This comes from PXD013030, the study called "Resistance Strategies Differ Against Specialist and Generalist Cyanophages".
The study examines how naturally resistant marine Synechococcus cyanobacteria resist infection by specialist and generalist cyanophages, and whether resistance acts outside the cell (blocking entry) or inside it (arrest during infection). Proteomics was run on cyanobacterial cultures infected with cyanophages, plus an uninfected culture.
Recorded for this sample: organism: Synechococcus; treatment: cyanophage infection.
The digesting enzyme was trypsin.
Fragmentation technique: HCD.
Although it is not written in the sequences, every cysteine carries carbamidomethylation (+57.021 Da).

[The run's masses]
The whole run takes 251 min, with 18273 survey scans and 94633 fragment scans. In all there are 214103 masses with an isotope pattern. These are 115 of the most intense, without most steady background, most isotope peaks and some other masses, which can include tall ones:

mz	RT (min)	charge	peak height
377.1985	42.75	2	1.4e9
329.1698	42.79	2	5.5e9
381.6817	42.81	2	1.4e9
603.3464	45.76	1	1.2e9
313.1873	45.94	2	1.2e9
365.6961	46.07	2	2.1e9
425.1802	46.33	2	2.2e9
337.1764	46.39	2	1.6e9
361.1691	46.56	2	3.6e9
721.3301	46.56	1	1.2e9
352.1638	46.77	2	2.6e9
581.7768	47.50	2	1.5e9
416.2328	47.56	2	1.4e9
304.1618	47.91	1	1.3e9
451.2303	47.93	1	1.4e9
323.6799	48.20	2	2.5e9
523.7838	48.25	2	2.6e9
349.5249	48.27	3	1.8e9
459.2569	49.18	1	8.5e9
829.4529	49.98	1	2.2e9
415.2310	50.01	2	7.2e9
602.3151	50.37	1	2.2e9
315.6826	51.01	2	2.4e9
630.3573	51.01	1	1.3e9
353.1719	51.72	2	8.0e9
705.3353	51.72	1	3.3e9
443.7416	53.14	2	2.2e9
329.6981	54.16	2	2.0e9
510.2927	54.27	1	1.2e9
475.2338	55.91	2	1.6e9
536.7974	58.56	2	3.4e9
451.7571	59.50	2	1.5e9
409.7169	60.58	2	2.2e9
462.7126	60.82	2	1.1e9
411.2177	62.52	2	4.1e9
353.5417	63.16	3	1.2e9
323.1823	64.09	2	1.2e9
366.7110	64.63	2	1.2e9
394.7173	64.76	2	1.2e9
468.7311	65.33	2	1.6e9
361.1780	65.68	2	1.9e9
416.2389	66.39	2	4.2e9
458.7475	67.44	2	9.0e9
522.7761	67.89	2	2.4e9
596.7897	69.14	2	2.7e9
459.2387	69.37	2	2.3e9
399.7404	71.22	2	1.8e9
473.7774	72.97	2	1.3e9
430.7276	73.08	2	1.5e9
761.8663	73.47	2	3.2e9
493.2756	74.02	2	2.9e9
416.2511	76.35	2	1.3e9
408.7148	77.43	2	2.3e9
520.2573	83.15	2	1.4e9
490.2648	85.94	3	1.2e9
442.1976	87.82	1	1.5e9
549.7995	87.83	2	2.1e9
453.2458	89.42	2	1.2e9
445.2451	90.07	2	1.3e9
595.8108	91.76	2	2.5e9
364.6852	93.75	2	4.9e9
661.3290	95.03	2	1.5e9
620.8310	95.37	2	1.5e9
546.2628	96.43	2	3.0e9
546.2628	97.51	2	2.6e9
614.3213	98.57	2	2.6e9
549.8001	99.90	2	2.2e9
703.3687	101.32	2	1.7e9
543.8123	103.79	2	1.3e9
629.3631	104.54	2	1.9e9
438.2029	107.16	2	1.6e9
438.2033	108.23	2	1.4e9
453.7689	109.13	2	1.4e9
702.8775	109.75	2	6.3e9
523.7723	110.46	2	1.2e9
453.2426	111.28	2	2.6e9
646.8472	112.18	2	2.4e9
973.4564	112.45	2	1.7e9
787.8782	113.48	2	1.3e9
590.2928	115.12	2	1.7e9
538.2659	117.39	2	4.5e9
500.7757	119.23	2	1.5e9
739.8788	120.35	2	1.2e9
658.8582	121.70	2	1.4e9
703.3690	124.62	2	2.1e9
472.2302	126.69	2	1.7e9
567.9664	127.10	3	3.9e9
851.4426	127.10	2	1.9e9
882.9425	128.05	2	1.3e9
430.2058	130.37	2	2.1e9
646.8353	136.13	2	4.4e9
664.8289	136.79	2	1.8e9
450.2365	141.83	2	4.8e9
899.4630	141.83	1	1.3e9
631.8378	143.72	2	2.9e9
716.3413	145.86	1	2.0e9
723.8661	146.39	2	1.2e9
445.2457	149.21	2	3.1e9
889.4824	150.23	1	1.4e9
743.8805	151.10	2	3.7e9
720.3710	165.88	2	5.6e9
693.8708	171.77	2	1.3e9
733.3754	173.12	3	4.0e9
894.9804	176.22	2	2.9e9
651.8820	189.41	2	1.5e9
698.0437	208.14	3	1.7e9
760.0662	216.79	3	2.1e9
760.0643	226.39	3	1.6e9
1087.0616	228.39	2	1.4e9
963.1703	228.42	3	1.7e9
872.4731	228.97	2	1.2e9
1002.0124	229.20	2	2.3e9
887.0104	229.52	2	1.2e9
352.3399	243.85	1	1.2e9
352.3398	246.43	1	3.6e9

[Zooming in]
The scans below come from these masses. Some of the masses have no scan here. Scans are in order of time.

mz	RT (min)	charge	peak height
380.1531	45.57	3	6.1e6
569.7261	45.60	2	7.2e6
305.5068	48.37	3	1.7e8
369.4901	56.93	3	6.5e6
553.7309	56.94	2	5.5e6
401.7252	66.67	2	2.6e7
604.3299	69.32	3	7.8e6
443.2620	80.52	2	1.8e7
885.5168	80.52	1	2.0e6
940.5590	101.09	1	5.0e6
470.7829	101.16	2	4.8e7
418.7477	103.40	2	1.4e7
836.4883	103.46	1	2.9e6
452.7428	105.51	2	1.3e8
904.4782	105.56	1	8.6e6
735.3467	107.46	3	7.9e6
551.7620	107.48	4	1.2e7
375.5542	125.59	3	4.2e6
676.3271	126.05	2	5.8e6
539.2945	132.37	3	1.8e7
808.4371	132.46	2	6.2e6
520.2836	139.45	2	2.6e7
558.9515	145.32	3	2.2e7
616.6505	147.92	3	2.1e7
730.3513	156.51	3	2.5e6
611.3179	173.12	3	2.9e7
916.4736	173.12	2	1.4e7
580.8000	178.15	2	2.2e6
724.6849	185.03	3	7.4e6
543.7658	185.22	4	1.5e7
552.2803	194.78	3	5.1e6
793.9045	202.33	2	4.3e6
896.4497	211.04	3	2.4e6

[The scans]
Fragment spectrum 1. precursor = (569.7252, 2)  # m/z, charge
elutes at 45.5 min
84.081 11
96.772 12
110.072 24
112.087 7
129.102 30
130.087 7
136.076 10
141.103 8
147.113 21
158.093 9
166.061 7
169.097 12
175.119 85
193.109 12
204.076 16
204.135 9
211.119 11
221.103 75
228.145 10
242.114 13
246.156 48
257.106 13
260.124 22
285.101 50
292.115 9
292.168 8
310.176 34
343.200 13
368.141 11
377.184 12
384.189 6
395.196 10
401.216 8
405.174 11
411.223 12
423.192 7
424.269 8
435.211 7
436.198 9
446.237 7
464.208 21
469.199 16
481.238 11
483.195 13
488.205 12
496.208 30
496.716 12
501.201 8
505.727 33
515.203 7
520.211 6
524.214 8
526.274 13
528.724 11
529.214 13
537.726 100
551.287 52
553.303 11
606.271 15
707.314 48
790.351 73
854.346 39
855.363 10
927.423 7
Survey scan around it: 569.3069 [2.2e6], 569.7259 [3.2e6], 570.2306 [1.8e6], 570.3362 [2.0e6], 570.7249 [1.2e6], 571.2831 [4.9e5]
Matches:
#1 M[Oxidation]HM[Oxidation]TCAEAR 99%
Fragment ions: 110.072 (immonium H), 112.087 (immonium R-NH3), 158.093 (y1-NH3), 175.119 (y1), 221.103 (b2-CH4SO), 228.145 (y2-H2O), 246.156 (y2), 257.106 (a2), 285.101 (b2), 368.141 (b3-CH4SO), 446.237 (y4), 464.208 (y8-CH4SO^2), 496.208 (y8^2), 537.726 (parent-CH4SO^2), 606.271 (y5), 707.314 (y6), 790.351 (y7-CH4SO), 854.346 (y7)

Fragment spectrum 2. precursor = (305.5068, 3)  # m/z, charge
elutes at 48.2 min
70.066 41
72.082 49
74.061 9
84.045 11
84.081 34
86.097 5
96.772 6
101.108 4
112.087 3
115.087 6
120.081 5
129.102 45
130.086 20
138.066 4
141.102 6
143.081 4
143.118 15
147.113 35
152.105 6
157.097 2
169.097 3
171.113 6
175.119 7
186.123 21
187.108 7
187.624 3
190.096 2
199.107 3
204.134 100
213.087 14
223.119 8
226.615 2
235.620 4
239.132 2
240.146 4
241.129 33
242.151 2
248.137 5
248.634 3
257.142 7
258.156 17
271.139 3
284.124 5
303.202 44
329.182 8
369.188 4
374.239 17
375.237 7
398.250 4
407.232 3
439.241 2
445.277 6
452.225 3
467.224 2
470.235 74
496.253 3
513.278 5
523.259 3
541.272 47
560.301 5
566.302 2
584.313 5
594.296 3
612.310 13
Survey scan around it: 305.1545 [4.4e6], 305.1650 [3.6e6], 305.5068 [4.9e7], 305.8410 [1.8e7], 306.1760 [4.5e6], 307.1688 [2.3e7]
Matches: no confident match

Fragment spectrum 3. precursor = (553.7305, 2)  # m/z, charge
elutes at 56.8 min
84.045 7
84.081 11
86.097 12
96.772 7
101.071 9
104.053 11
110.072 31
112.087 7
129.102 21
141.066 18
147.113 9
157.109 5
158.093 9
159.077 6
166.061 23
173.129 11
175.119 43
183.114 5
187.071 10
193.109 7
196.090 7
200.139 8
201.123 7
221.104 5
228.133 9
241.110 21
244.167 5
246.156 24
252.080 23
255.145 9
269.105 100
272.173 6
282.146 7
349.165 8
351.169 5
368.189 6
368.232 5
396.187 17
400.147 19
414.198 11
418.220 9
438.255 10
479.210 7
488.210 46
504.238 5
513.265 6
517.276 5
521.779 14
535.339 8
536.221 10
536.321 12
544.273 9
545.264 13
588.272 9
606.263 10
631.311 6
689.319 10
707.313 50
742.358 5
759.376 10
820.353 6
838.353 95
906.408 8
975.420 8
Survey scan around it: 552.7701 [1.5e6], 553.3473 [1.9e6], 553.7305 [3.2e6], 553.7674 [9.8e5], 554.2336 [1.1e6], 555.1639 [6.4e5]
Against scan 1, the neutral mass is about 31.99 Da lighter. Recurring here: that scan's y1, y2, y5 and y6.
Matches:
#1 MHMTCAEAR 99%
Fragment ions: 84.045 (immonium E-H2O), 104.053 (immonium M), 110.072 (immonium H), 112.087 (immonium R-NH3), 157.109 (y1-H2O), 158.093 (y1-NH3), 175.119 (y1), 241.110 (a2), 246.156 (y2), 269.105 (b2), 400.147 (b3), 479.210 (y8-H2O^2), 488.210 (y8^2), 606.263 (y5), 707.313 (y6), 838.353 (y7), 975.420 (y8)

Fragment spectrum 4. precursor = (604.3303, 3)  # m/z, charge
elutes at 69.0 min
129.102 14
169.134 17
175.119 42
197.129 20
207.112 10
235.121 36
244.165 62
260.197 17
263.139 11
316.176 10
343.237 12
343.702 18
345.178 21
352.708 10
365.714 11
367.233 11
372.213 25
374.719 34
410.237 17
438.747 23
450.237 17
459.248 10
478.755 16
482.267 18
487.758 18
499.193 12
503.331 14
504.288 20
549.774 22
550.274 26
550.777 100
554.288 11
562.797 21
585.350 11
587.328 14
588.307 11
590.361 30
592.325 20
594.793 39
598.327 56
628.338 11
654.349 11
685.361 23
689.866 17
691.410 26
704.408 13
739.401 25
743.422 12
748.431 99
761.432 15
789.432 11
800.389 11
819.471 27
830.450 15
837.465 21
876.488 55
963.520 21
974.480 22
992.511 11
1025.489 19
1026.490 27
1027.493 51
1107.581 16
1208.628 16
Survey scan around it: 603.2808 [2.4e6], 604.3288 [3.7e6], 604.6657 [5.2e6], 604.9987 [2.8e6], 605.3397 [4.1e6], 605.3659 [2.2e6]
Matches:
#1 HPVVAVTGSSGAGTSTVKR 99%
Fragment ions: 169.134 (int. PV-CO), 175.119 (y1), 197.129 (int. PV), 235.121 (b2), 316.176 (b3-H2O), 343.702 (b7-H2O^2), 345.178 (int. VTGS), 352.708 (b7^2), 365.714 (y7-H2O^2), 367.233 (int. PVVA), 372.213 (b8-H2O^2), 374.719 (y7^2), 410.237 (y8^2), 438.747 (y9^2), 459.248 (b10-H2O^2), 482.267 (y10^2), 487.758 (b11-H2O^2), 503.331 (y4), 504.288 (b5), 554.288 (y12^2), 585.350 (b6-H2O), 590.361 (y5), 598.327 (parent-H2O^3), 654.349 (y14^2), 689.866 (y15^2), 691.410 (y6), 704.408 (b7), 739.401 (y16^2), 743.422 (b8-H2O), 748.431 (y7), 761.432 (b8), 819.471 (y8), 830.450 (b9-H2O), 837.465 (y18^2), 876.488 (y9), 963.520 (y10), 992.511 (b11), 1107.581 (y12), 1208.628 (y13)

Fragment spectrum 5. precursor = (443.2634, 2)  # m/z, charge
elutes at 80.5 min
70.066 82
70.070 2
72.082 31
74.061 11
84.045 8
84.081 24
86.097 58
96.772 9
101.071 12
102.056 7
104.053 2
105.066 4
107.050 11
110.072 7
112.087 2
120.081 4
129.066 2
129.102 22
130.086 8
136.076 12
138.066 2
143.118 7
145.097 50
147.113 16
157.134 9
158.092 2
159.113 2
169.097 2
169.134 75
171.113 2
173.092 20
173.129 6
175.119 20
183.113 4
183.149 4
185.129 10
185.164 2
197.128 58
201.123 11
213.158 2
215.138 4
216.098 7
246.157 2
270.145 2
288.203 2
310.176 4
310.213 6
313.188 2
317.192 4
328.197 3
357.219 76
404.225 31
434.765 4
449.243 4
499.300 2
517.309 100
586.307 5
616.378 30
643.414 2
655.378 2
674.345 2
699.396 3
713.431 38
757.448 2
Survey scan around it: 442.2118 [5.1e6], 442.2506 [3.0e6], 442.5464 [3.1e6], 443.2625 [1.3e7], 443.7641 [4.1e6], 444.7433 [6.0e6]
Matches:
#1 TAPVLSAAR 99%
Fragment ions: 70.066 (immonium P), 72.082 (immonium V), 74.061 (a1), 86.097 (immonium L/I), 112.087 (immonium R-NH3), 145.097 (a2), 158.092 (y1-NH3), 169.097 (int. AP), 169.134 (int. PV-CO), 173.092 (b2), 173.129 (int. LS-CO), 175.119 (y1), 183.113 (int. LS-H2O), 185.164 (int. VL-CO), 197.128 (int. PV), 201.123 (int. LS), 213.158 (int. VL), 246.157 (y2), 270.145 (b3), 310.213 (int. PVL), 317.192 (y3), 357.219 (y7^2), 404.225 (y4), 499.300 (y5-H2O), 517.309 (y5), 616.378 (y6), 713.431 (y7)

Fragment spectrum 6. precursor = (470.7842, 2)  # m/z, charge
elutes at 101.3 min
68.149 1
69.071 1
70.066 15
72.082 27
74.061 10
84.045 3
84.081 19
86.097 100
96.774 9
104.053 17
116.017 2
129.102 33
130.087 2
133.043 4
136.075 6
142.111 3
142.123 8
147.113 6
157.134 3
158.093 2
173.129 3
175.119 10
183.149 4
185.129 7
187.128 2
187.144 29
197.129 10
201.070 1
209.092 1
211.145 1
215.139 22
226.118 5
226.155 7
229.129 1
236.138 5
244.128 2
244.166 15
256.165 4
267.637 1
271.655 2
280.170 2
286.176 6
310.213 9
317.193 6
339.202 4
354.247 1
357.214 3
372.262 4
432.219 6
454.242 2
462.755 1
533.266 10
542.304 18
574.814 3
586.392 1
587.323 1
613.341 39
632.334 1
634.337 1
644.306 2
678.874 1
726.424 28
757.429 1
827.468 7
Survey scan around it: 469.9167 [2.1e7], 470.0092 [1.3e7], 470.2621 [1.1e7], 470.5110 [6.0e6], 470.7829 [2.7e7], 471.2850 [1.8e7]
Matches:
#1 ITIAAPGAAR 99%
Fragment ions: 70.066 (immonium P), 74.061 (immonium T), 86.097 (immonium L/I), 157.134 (int. IA-CO), 158.093 (y1-NH3), 175.119 (y1), 185.129 (int. IA), 187.144 (a2), 197.129 (b2-H2O), 215.139 (b2), 226.118 (int. APG), 229.129 (y2-NH3), 236.138 (y5^2), 256.165 (int. IAA), 271.655 (y6^2), 286.176 (int. TIA), 310.213 (b3-H2O), 317.193 (y3), 357.214 (int. TIAA), 454.242 (y5-NH3), 542.304 (y6), 613.341 (y7), 726.424 (y8), 827.468 (y9)

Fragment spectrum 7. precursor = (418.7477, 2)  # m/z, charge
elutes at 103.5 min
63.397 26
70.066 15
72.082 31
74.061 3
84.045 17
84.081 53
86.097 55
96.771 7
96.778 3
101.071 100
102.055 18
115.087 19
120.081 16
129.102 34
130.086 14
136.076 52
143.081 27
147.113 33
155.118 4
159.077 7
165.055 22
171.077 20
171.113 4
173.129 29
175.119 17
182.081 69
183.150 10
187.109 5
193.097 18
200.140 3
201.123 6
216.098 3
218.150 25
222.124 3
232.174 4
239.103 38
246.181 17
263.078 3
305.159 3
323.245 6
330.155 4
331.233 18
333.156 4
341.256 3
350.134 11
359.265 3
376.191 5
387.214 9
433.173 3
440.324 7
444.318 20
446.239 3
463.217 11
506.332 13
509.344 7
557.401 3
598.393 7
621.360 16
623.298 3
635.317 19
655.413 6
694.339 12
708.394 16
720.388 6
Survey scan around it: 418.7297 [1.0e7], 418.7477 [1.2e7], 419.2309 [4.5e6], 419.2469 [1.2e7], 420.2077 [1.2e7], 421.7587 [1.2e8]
Matches:
#1 KLVVSAGY 98%
Fragment ions: 72.082 (immonium V), 84.081 (immonium K-NH3), 86.097 (immonium L/I), 136.076 (immonium Y), 182.081 (y1), 216.098 (int. SAG), 239.103 (y2), 323.245 (b3-H2O), 341.256 (b3), 440.324 (b4), 509.344 (b5-H2O), 598.393 (b6), 655.413 (b7), 708.394 (y7)

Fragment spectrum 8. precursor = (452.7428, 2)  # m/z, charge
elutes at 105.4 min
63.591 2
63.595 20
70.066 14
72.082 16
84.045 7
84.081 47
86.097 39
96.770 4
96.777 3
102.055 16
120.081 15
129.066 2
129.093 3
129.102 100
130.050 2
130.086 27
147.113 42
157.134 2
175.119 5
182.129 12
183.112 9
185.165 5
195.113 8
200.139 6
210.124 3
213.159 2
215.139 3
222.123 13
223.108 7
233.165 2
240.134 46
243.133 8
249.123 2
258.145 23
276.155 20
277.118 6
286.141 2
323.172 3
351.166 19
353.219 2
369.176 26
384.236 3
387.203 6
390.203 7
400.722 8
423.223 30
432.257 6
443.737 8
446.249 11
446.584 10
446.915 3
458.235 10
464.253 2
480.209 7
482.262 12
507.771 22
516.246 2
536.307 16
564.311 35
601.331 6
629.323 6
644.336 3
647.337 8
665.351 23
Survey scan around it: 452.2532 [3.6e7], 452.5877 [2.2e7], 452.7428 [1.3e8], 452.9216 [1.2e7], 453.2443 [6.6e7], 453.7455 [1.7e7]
Matches:
#1 [Gln->pyro-Glu]-QKELFEK 99%
Fragment ions: 84.045 (a1), 84.081 (immonium K-NH3), 86.097 (immonium L/I), 102.055 (immonium E), 120.081 (immonium F), 129.102 (y1-H2O), 130.086 (y1-NH3), 147.113 (y1), 215.139 (int. EL-CO), 222.123 (b2-H2O), 223.108 (b2-NH3), 240.134 (b2), 243.133 (int. EL), 249.123 (int. FE-CO), 258.145 (y2-H2O), 276.155 (y2), 277.118 (int. FE), 351.166 (b3-H2O), 369.176 (b3), 390.203 (int. ELF), 423.223 (y3), 443.737 (parent-H2O^2), 464.253 (b4-H2O), 482.262 (b4), 536.307 (y4), 601.331 (a5), 629.323 (b5), 647.337 (y5-H2O), 665.351 (y5)

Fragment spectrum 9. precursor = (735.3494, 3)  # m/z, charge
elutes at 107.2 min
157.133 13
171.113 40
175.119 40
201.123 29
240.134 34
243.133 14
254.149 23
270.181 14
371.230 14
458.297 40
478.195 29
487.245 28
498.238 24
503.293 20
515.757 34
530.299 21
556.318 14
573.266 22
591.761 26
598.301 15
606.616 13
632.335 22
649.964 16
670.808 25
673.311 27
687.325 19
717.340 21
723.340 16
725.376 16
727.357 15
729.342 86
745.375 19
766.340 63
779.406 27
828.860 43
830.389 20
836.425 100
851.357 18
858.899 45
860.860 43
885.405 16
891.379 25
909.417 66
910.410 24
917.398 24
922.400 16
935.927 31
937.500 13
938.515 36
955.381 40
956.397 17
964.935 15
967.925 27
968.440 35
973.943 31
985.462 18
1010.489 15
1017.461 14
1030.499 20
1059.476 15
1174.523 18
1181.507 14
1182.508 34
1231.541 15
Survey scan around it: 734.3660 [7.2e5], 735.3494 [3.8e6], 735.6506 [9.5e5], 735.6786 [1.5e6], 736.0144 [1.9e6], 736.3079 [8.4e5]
Matches:
#1 AVVTLSEM[Oxidation]M[Oxidation]EAGAHFGHQTR 90%
Fragment ions: 171.113 (b2), 175.119 (y1), 270.181 (b3), 371.230 (b4), 598.301 (y5), 727.357 (y6-H2O), 729.342 (parent-H2O^3), 745.375 (y6), 828.860 (y15-CH4SO^2), 860.860 (y15^2), 885.405 (y16-CH4SO^2), 917.398 (y16^2), 935.927 (y17-CH4SO^2), 964.935 (b18^2), 967.925 (y17^2), 985.462 (y18-CH4SO^2), 1010.489 (y9), 1017.461 (y18^2)

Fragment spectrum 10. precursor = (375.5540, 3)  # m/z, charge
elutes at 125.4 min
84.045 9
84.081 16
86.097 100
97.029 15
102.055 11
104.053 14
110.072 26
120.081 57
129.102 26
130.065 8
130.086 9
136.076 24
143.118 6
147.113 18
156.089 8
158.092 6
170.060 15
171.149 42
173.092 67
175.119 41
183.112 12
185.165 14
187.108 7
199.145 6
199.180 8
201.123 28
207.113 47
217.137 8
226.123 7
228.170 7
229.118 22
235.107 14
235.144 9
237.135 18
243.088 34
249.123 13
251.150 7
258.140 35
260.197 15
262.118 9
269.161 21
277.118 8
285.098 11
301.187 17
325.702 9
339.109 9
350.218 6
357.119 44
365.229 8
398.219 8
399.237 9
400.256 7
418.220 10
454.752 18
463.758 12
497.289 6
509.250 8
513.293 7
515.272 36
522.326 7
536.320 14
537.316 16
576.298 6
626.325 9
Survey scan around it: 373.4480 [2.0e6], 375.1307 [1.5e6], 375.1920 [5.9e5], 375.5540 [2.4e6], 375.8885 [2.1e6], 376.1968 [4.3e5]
Matches:
#1 VVEFLHVKPG 99%
Fragment ions: 84.045 (immonium E-H2O), 84.081 (immonium K-NH3), 86.097 (immonium L/I), 102.055 (immonium E), 110.072 (immonium H), 120.081 (immonium F), 171.149 (a2), 173.092 (y2), 199.145 (b2), 269.161 (y5^2), 301.187 (y3), 325.702 (y6^2), 350.218 (int. LHV), 365.229 (int. HVK), 398.219 (int. FLH), 399.237 (y7^2), 400.256 (y4), 454.752 (y8-H2O^2), 463.758 (y8^2), 497.289 (int. FLHV), 513.293 (y9^2), 537.316 (y5)

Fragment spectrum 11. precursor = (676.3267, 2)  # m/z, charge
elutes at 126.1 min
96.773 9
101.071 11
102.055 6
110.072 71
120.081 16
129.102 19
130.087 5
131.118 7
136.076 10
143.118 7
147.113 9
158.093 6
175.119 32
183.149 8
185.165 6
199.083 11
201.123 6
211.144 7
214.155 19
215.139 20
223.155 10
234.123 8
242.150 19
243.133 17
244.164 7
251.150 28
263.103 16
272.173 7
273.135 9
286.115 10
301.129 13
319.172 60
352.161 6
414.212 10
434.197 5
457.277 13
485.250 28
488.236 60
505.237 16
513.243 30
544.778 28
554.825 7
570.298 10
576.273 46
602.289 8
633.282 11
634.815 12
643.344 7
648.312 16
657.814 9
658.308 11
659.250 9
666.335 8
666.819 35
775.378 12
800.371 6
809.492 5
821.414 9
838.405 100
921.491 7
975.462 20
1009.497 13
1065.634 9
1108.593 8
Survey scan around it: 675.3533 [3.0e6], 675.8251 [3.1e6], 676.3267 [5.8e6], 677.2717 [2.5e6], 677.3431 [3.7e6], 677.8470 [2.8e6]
Matches:
#1 FDLHYVAADGSR via the M+1 peak 99%
Fragment ions: 110.072 (immonium H), 120.081 (immonium F), 136.076 (immonium Y), 158.093 (y1-NH3), 175.119 (y1), 223.155 (int. LH-CO), 242.150 (int. VAA), 251.150 (int. LH), 263.103 (b2), 273.135 (int. HY-CO), 301.129 (int. HY), 319.172 (y3), 414.212 (int. LHY), 434.197 (y4), 485.250 (a4), 488.236 (y9^2), 505.237 (y5), 513.243 (b4), 544.778 (y10^2), 576.273 (y6), 602.289 (y11^2), 666.819 (parent-H2O^2), 775.378 (b6), 838.405 (y8), 975.462 (y9)

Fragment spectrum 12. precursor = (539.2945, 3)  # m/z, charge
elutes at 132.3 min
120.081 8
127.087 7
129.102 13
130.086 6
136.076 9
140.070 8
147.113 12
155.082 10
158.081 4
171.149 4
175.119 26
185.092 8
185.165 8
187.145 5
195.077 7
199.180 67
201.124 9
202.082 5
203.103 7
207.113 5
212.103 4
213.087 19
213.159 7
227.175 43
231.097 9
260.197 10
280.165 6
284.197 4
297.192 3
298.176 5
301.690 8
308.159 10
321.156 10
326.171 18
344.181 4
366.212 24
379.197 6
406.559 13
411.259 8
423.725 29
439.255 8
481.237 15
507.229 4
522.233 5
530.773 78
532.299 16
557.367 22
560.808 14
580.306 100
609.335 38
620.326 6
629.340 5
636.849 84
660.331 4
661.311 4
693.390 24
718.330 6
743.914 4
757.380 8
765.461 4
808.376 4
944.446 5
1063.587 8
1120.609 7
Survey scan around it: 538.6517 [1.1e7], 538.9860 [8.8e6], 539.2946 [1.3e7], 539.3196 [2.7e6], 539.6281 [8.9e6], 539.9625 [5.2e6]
Matches:
#1 ETILVVDDEASIRR 99%
Fragment ions: 175.119 (y1), 185.165 (int. LV-CO), 199.180 (int. IL-CO), 201.124 (int. SI), 203.103 (a2), 213.087 (b2-H2O), 213.159 (int. LV), 227.175 (int. IL), 231.097 (b2), 301.690 (y5^2), 326.171 (b3-H2O), 344.181 (b3), 366.212 (y6^2), 423.725 (y7^2), 439.255 (b4-H2O), 481.237 (y8^2), 530.773 (y9^2), 580.306 (y10^2), 636.849 (y11^2), 693.390 (y12^2), 743.914 (y13^2), 944.446 (y8-NH3)

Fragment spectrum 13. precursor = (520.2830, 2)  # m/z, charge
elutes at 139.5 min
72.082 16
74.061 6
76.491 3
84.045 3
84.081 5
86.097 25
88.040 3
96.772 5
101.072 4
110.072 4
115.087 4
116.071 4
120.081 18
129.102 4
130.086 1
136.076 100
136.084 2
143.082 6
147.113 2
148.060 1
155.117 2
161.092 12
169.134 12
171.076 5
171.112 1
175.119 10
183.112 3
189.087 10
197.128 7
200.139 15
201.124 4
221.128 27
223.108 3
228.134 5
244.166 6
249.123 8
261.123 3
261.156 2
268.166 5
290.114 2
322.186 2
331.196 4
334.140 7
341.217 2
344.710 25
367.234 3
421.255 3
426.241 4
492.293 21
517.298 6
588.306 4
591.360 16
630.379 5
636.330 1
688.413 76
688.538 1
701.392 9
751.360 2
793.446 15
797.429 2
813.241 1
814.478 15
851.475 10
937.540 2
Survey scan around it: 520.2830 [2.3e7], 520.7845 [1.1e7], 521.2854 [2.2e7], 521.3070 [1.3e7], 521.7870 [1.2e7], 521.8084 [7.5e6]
Matches:
#1 TSYPVAVFR 99%
Fragment ions: 72.082 (immonium V), 74.061 (a1), 120.081 (immonium F), 136.076 (immonium Y), 161.092 (a2), 169.134 (int. PV-CO), 171.076 (b2-H2O), 171.112 (int. VA), 175.119 (y1), 189.087 (b2), 197.128 (int. PV), 261.123 (int. YP), 268.166 (int. PVA), 322.186 (y2), 334.140 (b3-H2O), 344.710 (y6^2), 367.234 (int. PVAV), 421.255 (y3), 426.241 (y7^2), 492.293 (y4), 591.360 (y5), 688.413 (y6), 851.475 (y7)

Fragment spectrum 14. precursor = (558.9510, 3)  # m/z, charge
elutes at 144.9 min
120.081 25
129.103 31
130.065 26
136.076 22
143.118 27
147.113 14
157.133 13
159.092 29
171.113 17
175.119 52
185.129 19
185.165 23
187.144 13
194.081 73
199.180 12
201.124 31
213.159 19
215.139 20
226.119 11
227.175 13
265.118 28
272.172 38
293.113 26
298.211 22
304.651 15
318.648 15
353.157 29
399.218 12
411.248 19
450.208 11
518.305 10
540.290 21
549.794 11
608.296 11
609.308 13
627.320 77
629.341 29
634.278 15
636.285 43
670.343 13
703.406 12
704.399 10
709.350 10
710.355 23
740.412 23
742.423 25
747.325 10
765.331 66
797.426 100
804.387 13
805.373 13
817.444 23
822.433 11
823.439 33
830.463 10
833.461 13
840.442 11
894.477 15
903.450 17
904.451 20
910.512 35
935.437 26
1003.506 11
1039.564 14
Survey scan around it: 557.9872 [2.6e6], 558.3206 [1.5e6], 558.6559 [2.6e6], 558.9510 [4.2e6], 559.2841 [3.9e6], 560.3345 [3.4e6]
Matches:
#1 HAGSPWELGVTEVHR 99%
Fragment ions: 159.092 (immonium W), 175.119 (y1), 318.648 (b6^2), 353.157 (b4), 399.218 (y7^2), 411.248 (y3), 450.208 (b5), 540.290 (y4), 608.296 (a6), 636.285 (b6), 740.412 (y6), 747.325 (b7-H2O), 765.331 (b7), 797.426 (y7), 910.512 (y8), 935.437 (b9), 1039.564 (y9)

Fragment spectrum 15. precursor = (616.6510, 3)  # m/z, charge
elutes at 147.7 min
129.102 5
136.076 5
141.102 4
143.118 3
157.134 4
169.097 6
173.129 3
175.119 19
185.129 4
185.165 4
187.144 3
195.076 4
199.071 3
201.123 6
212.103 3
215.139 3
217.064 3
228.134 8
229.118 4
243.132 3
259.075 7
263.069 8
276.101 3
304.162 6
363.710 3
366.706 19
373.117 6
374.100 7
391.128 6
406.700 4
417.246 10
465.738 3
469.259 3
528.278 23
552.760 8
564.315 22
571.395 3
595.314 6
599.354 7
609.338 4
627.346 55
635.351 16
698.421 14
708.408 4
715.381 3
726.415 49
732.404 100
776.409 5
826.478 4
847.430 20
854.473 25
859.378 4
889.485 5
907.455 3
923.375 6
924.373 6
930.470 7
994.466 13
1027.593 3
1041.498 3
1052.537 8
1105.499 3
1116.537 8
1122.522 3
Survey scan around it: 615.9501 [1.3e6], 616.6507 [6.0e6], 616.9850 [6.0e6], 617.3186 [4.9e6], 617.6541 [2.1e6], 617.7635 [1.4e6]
Matches:
#1 ERLQ[Deamidated]VVQM[Oxidation]DPAFLER 95%
Fragment ions: 141.102 (int. PA-CO), 169.097 (int. PA), 175.119 (y1), 201.123 (int. Q[Deamidated]V-CO), 215.139 (int. LQ[Deamidated]-CO), 228.134 (int. VQ), 229.118 (int. Q[Deamidated]V), 243.132 (int. LQ[Deamidated]), 263.069 (int. M[Oxidation]D), 276.101 (int. QM[Oxidation]), 304.162 (y2), 363.710 (b6^2), 366.706 (y6^2), 391.128 (int. QM[Oxidation]D), 417.246 (y3), 528.278 (b4), 552.760 (y9-H2O^2), 564.315 (y4), 595.314 (parent-CH4SO^3), 599.354 (a5), 609.338 (b5-H2O), 627.346 (b5), 635.351 (y5), 698.421 (a6), 708.408 (b6-H2O), 715.381 (y6-NH3), 726.415 (b6), 732.404 (y6), 826.478 (a7), 847.430 (y7), 854.473 (b7), 930.470 (y8-CH4SO), 994.466 (y8), 1052.537 (b9-CH4SO), 1105.499 (y9-NH3), 1116.537 (b9), 1122.522 (y9)

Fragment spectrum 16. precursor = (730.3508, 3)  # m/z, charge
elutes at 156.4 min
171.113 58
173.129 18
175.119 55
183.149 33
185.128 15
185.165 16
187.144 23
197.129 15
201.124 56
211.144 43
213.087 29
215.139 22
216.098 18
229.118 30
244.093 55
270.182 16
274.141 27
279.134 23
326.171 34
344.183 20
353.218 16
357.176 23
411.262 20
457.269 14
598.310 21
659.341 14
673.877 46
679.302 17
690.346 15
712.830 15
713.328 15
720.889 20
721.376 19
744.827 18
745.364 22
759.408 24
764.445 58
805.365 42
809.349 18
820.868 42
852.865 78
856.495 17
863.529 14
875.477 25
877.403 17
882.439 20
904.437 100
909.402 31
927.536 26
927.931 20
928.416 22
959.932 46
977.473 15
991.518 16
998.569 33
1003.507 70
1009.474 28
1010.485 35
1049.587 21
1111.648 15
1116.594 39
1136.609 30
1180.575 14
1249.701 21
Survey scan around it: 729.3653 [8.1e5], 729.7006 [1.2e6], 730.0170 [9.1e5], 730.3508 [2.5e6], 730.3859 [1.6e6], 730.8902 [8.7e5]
Matches:
#1 AVVTLSEMM[Oxidation]EAGAHFGHQTR via the M+1 peak 90%
#2 AVVTLSEM[Oxidation]MEAGAHFGHQTR via the M+1 peak 10%
The site of the modification is ambiguous.
Fragment ions (first sequence): 171.113 (b2), 175.119 (y1), 270.182 (b3), 353.218 (b4-H2O), 598.310 (y5), 679.302 (y12^2), 712.830 (y13-CH4SO^2), 713.328 (b14-H2O^2), 744.827 (y13^2), 745.364 (y6), 809.349 (y14^2), 820.868 (y15-CH4SO^2), 852.865 (y15^2), 877.403 (y16-CH4SO^2), 882.439 (y7), 909.402 (y16^2), 927.931 (y17-CH4SO^2), 959.932 (y17^2), 1009.474 (y18^2), 1010.485 (y9)

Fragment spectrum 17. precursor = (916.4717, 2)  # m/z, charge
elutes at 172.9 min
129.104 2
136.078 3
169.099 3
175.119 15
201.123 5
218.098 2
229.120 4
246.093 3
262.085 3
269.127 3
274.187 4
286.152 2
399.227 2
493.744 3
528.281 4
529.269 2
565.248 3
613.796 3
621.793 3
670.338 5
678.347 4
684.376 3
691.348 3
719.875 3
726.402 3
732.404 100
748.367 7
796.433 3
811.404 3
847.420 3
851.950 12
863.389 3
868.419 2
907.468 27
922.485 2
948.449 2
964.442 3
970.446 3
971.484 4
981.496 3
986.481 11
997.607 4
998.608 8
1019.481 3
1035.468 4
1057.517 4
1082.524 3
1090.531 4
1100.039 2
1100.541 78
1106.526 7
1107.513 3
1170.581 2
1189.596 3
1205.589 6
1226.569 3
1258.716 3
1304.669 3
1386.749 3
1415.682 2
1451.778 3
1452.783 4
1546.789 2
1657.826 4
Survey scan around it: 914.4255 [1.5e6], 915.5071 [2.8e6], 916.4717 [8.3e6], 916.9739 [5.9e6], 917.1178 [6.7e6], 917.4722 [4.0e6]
Compared with scan 15, the neutral mass is about 16.00 Da lighter. Recurring here: scan 15's b4, b6, y1, y6 and y7. Moved by the same mass: scan 15's b9 to 1100.541, y9 to 1106.526.
Matches:
#1 ERLQ[Deamidated]VVQMDPAFLER 98%
Fragment ions: 175.119 (y1), 201.123 (int. Q[Deamidated]V-CO), 229.120 (int. Q[Deamidated]V), 269.127 (b2-NH3), 286.152 (b2), 399.227 (b3), 528.281 (b4), 726.402 (b6), 732.404 (y6), 847.420 (y7), 851.950 (y14^2), 907.468 (parent-H2O^2), 1082.524 (b9-H2O), 1100.541 (b9), 1106.526 (y9), 1205.589 (y10), 1304.669 (y11), 1415.682 (b12), 1546.789 (y13), 1657.826 (b14)

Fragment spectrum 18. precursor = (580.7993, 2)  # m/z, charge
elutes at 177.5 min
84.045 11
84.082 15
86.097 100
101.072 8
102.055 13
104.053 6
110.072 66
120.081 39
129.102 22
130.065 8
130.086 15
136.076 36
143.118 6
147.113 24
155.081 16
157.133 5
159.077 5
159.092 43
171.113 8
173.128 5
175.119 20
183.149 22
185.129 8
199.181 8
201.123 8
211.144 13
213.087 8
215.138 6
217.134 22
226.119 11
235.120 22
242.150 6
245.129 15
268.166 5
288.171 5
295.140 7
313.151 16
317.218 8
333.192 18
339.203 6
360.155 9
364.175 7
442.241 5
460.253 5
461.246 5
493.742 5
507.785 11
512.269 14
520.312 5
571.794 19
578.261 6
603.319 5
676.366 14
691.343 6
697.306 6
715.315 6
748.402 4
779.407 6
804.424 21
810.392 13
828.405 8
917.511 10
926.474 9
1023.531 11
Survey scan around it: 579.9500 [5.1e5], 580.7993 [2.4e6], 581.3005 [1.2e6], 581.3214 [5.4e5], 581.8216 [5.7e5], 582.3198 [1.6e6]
Matches:
#1 HPFDFALWK 99%
Fragment ions: 84.082 (immonium K-NH3), 86.097 (immonium L/I), 110.072 (immonium H), 120.081 (immonium F), 129.102 (y1-H2O), 130.086 (y1-NH3), 147.113 (y1), 157.133 (int. AL-CO), 159.092 (immonium W), 185.129 (int. AL), 217.134 (int. PF-CO), 235.120 (b2), 245.129 (int. PF), 333.192 (y2), 360.155 (int. PFD), 364.175 (b3-H2O), 512.269 (y8^2), 571.794 (parent-H2O^2), 578.261 (int. PFDFA), 691.343 (int. PFDFAL), 697.306 (b6-H2O), 715.315 (b6), 779.407 (y6), 810.392 (b7-H2O), 828.405 (b7), 926.474 (y7), 1023.531 (y8)

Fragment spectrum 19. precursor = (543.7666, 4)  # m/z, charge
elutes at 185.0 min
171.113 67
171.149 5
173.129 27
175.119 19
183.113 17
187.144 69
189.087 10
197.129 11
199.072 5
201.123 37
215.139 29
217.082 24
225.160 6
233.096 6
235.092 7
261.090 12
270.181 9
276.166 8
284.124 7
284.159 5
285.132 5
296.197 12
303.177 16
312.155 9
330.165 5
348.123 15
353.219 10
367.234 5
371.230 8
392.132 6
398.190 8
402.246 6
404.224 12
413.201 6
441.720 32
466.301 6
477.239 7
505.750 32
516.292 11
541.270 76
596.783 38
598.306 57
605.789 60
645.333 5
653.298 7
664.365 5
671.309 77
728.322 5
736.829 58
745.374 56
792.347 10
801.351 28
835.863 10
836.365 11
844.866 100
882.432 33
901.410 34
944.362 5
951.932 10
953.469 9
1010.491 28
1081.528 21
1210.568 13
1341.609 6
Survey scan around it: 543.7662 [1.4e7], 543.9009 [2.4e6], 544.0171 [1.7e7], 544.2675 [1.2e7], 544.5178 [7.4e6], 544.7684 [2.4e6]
Relative to scan 9, this peptide measures about 31.99 Da lighter. Recurring here: that scan's b2, b3, b4, y1, y5, y6 and y9. Shifted by that mass, divided by the ion's charge: scan 9's y15^2 to 844.866, y16^2 to 901.410, y17^2 to 951.932.
Matches:
#1 AVVTLSEMMEAGAHFGHQTR 99%
Fragment ions: 171.113 (b2), 173.129 (int. VT-CO), 175.119 (y1), 183.113 (int. VT-H2O), 187.144 (int. TL-CO), 189.087 (int. SE-CO), 197.129 (int. TL-H2O), 199.072 (int. SE-H2O), 201.123 (int. VT), 215.139 (int. TL), 217.082 (int. SE), 233.096 (int. EM-CO), 261.090 (int. EM), 270.181 (b3), 276.166 (y2), 285.132 (int. HF), 312.155 (int. LSE-H2O), 330.165 (int. LSE), 348.123 (int. SEM), 353.219 (b4-H2O), 371.230 (b4), 392.132 (int. EMM), 404.224 (y3), 441.720 (y7^2), 466.301 (b5-H2O), 477.239 (y8^2), 505.750 (y9^2), 541.270 (y10^2), 596.783 (y11-H2O^2), 598.306 (y5), 605.789 (y11^2), 671.309 (y12^2), 728.322 (y13-NH3^2), 736.829 (y13^2), 745.374 (y6), 792.347 (y14-H2O^2), 801.351 (y14^2), 835.863 (y15-H2O^2), 836.365 (y15-H2O^2 isotope), 844.866 (y15^2), 882.432 (y7), 901.410 (y16^2), 951.932 (y17^2), 953.469 (y8), 1010.491 (y9), 1081.528 (y10), 1210.568 (y11), 1341.609 (y12)

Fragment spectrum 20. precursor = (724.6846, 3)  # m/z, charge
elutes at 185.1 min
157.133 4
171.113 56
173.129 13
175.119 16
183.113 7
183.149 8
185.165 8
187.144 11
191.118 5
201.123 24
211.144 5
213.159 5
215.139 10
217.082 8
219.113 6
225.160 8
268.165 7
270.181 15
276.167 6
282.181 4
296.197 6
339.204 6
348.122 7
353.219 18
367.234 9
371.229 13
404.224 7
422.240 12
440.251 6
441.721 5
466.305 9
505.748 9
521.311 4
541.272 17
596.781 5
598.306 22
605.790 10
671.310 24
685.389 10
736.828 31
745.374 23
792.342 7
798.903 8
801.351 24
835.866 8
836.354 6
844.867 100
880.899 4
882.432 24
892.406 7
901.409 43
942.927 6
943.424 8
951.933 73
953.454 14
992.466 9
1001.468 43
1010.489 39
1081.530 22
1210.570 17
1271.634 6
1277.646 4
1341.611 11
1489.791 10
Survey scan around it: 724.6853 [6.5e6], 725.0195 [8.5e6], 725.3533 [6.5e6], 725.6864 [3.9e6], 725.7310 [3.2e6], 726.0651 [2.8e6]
Same neutral mass as scan 19, in a different charge state and at about the same time. Shared peaks include scan 19's y11^2, y12, y12^2, y13^2, y14^2, y15^2, y16^2 and y17^2.
Matches:
#1 AVVTLSEMMEAGAHFGHQTR 99%
Fragment ions: 171.113 (b2), 173.129 (int. VT-CO), 175.119 (y1), 183.113 (int. VT-H2O), 187.144 (int. TL-CO), 201.123 (int. VT), 215.139 (int. TL), 217.082 (int. SE), 270.181 (b3), 276.167 (y2), 348.122 (int. SEM), 353.219 (b4-H2O), 371.229 (b4), 404.224 (y3), 441.721 (y7^2), 466.305 (b5-H2O), 505.748 (y9^2), 541.272 (y10^2), 596.781 (y11-H2O^2), 598.306 (y5), 605.790 (y11^2), 671.310 (y12^2), 736.828 (y13^2), 745.374 (y6), 792.342 (y14-H2O^2), 801.351 (y14^2), 835.866 (y15-H2O^2), 836.354 (y15-NH3^2), 844.867 (y15^2), 882.432 (y7), 892.406 (y16-H2O^2), 901.409 (y16^2), 942.927 (y17-H2O^2), 943.424 (y17-NH3^2), 951.933 (y17^2), 1001.468 (y18^2), 1010.489 (y9), 1081.530 (y10), 1210.570 (y11), 1341.611 (y12)

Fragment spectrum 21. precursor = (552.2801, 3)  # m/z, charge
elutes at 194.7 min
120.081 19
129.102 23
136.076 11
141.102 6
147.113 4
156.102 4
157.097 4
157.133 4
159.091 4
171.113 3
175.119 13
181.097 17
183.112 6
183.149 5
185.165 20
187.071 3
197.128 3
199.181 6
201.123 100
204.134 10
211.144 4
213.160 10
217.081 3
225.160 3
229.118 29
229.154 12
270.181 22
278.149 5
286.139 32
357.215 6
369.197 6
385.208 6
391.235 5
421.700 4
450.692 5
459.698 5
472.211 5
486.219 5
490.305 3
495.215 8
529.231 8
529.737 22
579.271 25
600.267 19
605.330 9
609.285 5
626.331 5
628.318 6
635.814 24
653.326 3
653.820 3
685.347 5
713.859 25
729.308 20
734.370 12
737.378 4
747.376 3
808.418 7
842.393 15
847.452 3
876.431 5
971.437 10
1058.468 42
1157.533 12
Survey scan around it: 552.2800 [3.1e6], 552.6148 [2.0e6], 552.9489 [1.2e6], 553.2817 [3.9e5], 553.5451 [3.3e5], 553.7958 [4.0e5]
Matches:
#1 DLGVIVNE[Methyl]LESCHR 45%
#2 DLGVIVNELE[Methyl]SCHR 45%
#3 other 10%
The site of the modification is ambiguous.
Fragment ions (first sequence): 129.102 (int. GV-CO), 157.097 (int. GV), 171.113 (int. LG), 175.119 (y1), 185.165 (int. VI-CO), 201.123 (a2), 213.160 (int. VI), 217.081 (int. ES), 229.118 (b2), 270.181 (int. LGV), 286.139 (b3), 357.215 (a4), 385.208 (b4), 472.211 (y3), 529.737 (y8^2), 579.271 (y9^2), 635.814 (y10^2), 685.347 (y11^2), 713.859 (y12^2), 1058.468 (y8), 1157.533 (y9)

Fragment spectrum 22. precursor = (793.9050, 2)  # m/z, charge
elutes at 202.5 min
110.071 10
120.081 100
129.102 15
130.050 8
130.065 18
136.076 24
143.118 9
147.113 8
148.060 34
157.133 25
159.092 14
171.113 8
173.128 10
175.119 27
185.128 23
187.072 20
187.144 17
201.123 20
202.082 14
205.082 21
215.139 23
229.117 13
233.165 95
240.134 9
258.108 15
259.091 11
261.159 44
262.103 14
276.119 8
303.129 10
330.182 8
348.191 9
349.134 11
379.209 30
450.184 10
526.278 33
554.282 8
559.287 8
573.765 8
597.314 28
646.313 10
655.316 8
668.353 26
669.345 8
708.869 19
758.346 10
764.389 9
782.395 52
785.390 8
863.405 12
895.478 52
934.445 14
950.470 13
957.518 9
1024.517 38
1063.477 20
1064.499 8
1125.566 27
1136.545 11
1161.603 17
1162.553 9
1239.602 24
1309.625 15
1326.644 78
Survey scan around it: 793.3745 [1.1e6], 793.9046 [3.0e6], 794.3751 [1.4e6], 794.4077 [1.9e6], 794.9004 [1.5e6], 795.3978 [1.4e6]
Matches:
#1 FLSNTELNAAFGRF 99%
Fragment ions: 120.081 (immonium F), 173.128 (int. LS-CO), 201.123 (int. LS), 202.082 (int. SN), 233.165 (a2), 261.159 (b2), 303.129 (int. SNT), 330.182 (b3-H2O), 348.191 (b3), 379.209 (y3), 526.278 (y4), 554.282 (y10-H2O^2), 597.314 (y5), 655.316 (y12-NH3^2), 668.353 (y6), 782.395 (y7), 785.390 (parent-NH3^2), 895.478 (y8), 1024.517 (y9), 1125.566 (y10), 1239.602 (y11), 1309.625 (y12-NH3), 1326.644 (y12)

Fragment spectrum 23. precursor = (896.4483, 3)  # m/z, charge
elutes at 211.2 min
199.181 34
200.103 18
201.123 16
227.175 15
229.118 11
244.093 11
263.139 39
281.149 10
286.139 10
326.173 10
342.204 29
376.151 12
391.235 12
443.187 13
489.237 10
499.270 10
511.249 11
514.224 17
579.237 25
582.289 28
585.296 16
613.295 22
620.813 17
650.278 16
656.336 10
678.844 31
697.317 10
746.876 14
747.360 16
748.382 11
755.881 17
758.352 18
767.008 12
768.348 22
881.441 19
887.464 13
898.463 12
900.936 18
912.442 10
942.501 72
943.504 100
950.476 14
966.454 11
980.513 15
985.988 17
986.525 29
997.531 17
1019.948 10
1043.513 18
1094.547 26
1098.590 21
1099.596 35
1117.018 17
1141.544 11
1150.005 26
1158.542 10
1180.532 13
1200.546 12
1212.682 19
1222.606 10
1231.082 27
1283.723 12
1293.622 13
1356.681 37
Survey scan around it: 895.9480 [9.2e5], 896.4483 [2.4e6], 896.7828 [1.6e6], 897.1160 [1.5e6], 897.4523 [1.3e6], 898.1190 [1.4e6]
Matches:
#1 ILDLM[Oxidation]DAVDESIPEPEREIDKPF 99%
Fragment ions: 199.181 (a2), 227.175 (b2), 263.139 (y2), 286.139 (int. DAV), 342.204 (b3), 391.235 (y3), 489.237 (y4-NH3), 678.844 (y11^2), 748.382 (y6), 887.464 (b8), 900.936 (y15^2), 950.476 (y16^2), 985.988 (y17^2), 1043.513 (y18^2), 1117.018 (y19^2), 1200.546 (b11-H2O), 1231.082 (y21^2), 1356.681 (y11)

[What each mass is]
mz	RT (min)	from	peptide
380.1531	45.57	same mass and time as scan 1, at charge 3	M[Oxidation]HM[Oxidation]TCAEAR
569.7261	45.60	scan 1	M[Oxidation]HM[Oxidation]TCAEAR
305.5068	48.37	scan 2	no label
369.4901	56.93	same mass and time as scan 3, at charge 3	MHMTCAEAR
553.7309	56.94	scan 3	MHMTCAEAR
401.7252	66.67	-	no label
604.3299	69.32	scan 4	HPVVAVTGSSGAGTSTVKR
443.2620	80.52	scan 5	TAPVLSAAR
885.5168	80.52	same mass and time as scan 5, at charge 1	TAPVLSAAR
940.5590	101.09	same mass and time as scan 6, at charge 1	ITIAAPGAAR
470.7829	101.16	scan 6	ITIAAPGAAR
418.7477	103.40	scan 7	KLVVSAGY
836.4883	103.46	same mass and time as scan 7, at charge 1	KLVVSAGY
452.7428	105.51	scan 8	[Gln->pyro-Glu]-QKELFEK
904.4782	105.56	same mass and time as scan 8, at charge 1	[Gln->pyro-Glu]-QKELFEK
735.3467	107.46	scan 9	AVVTLSEM[Oxidation]M[Oxidation]EAGAHFGHQTR
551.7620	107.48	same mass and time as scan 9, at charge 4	AVVTLSEM[Oxidation]M[Oxidation]EAGAHFGHQTR
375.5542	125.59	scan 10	VVEFLHVKPG
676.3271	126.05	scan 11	FDLHYVAADGSR via the M+1 peak
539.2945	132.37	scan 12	ETILVVDDEASIRR
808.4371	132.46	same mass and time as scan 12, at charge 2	ETILVVDDEASIRR
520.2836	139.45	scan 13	TSYPVAVFR
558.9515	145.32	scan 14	HAGSPWELGVTEVHR
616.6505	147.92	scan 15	ERLQ[Deamidated]VVQM[Oxidation]DPAFLER
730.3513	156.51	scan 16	AVVTLSEMM[Oxidation]EAGAHFGHQTR via the M+1 peak (site uncertain)
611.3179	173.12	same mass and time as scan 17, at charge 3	ERLQ[Deamidated]VVQMDPAFLER
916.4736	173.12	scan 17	ERLQ[Deamidated]VVQMDPAFLER
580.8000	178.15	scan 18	HPFDFALWK
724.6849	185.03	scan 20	AVVTLSEMMEAGAHFGHQTR
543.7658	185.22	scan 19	AVVTLSEMMEAGAHFGHQTR
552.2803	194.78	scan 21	DLGVIVNE[Methyl]LESCHR (site uncertain)
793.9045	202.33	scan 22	FLSNTELNAAFGRF
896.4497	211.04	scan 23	ILDLM[Oxidation]DAVDESIPEPEREIDKPF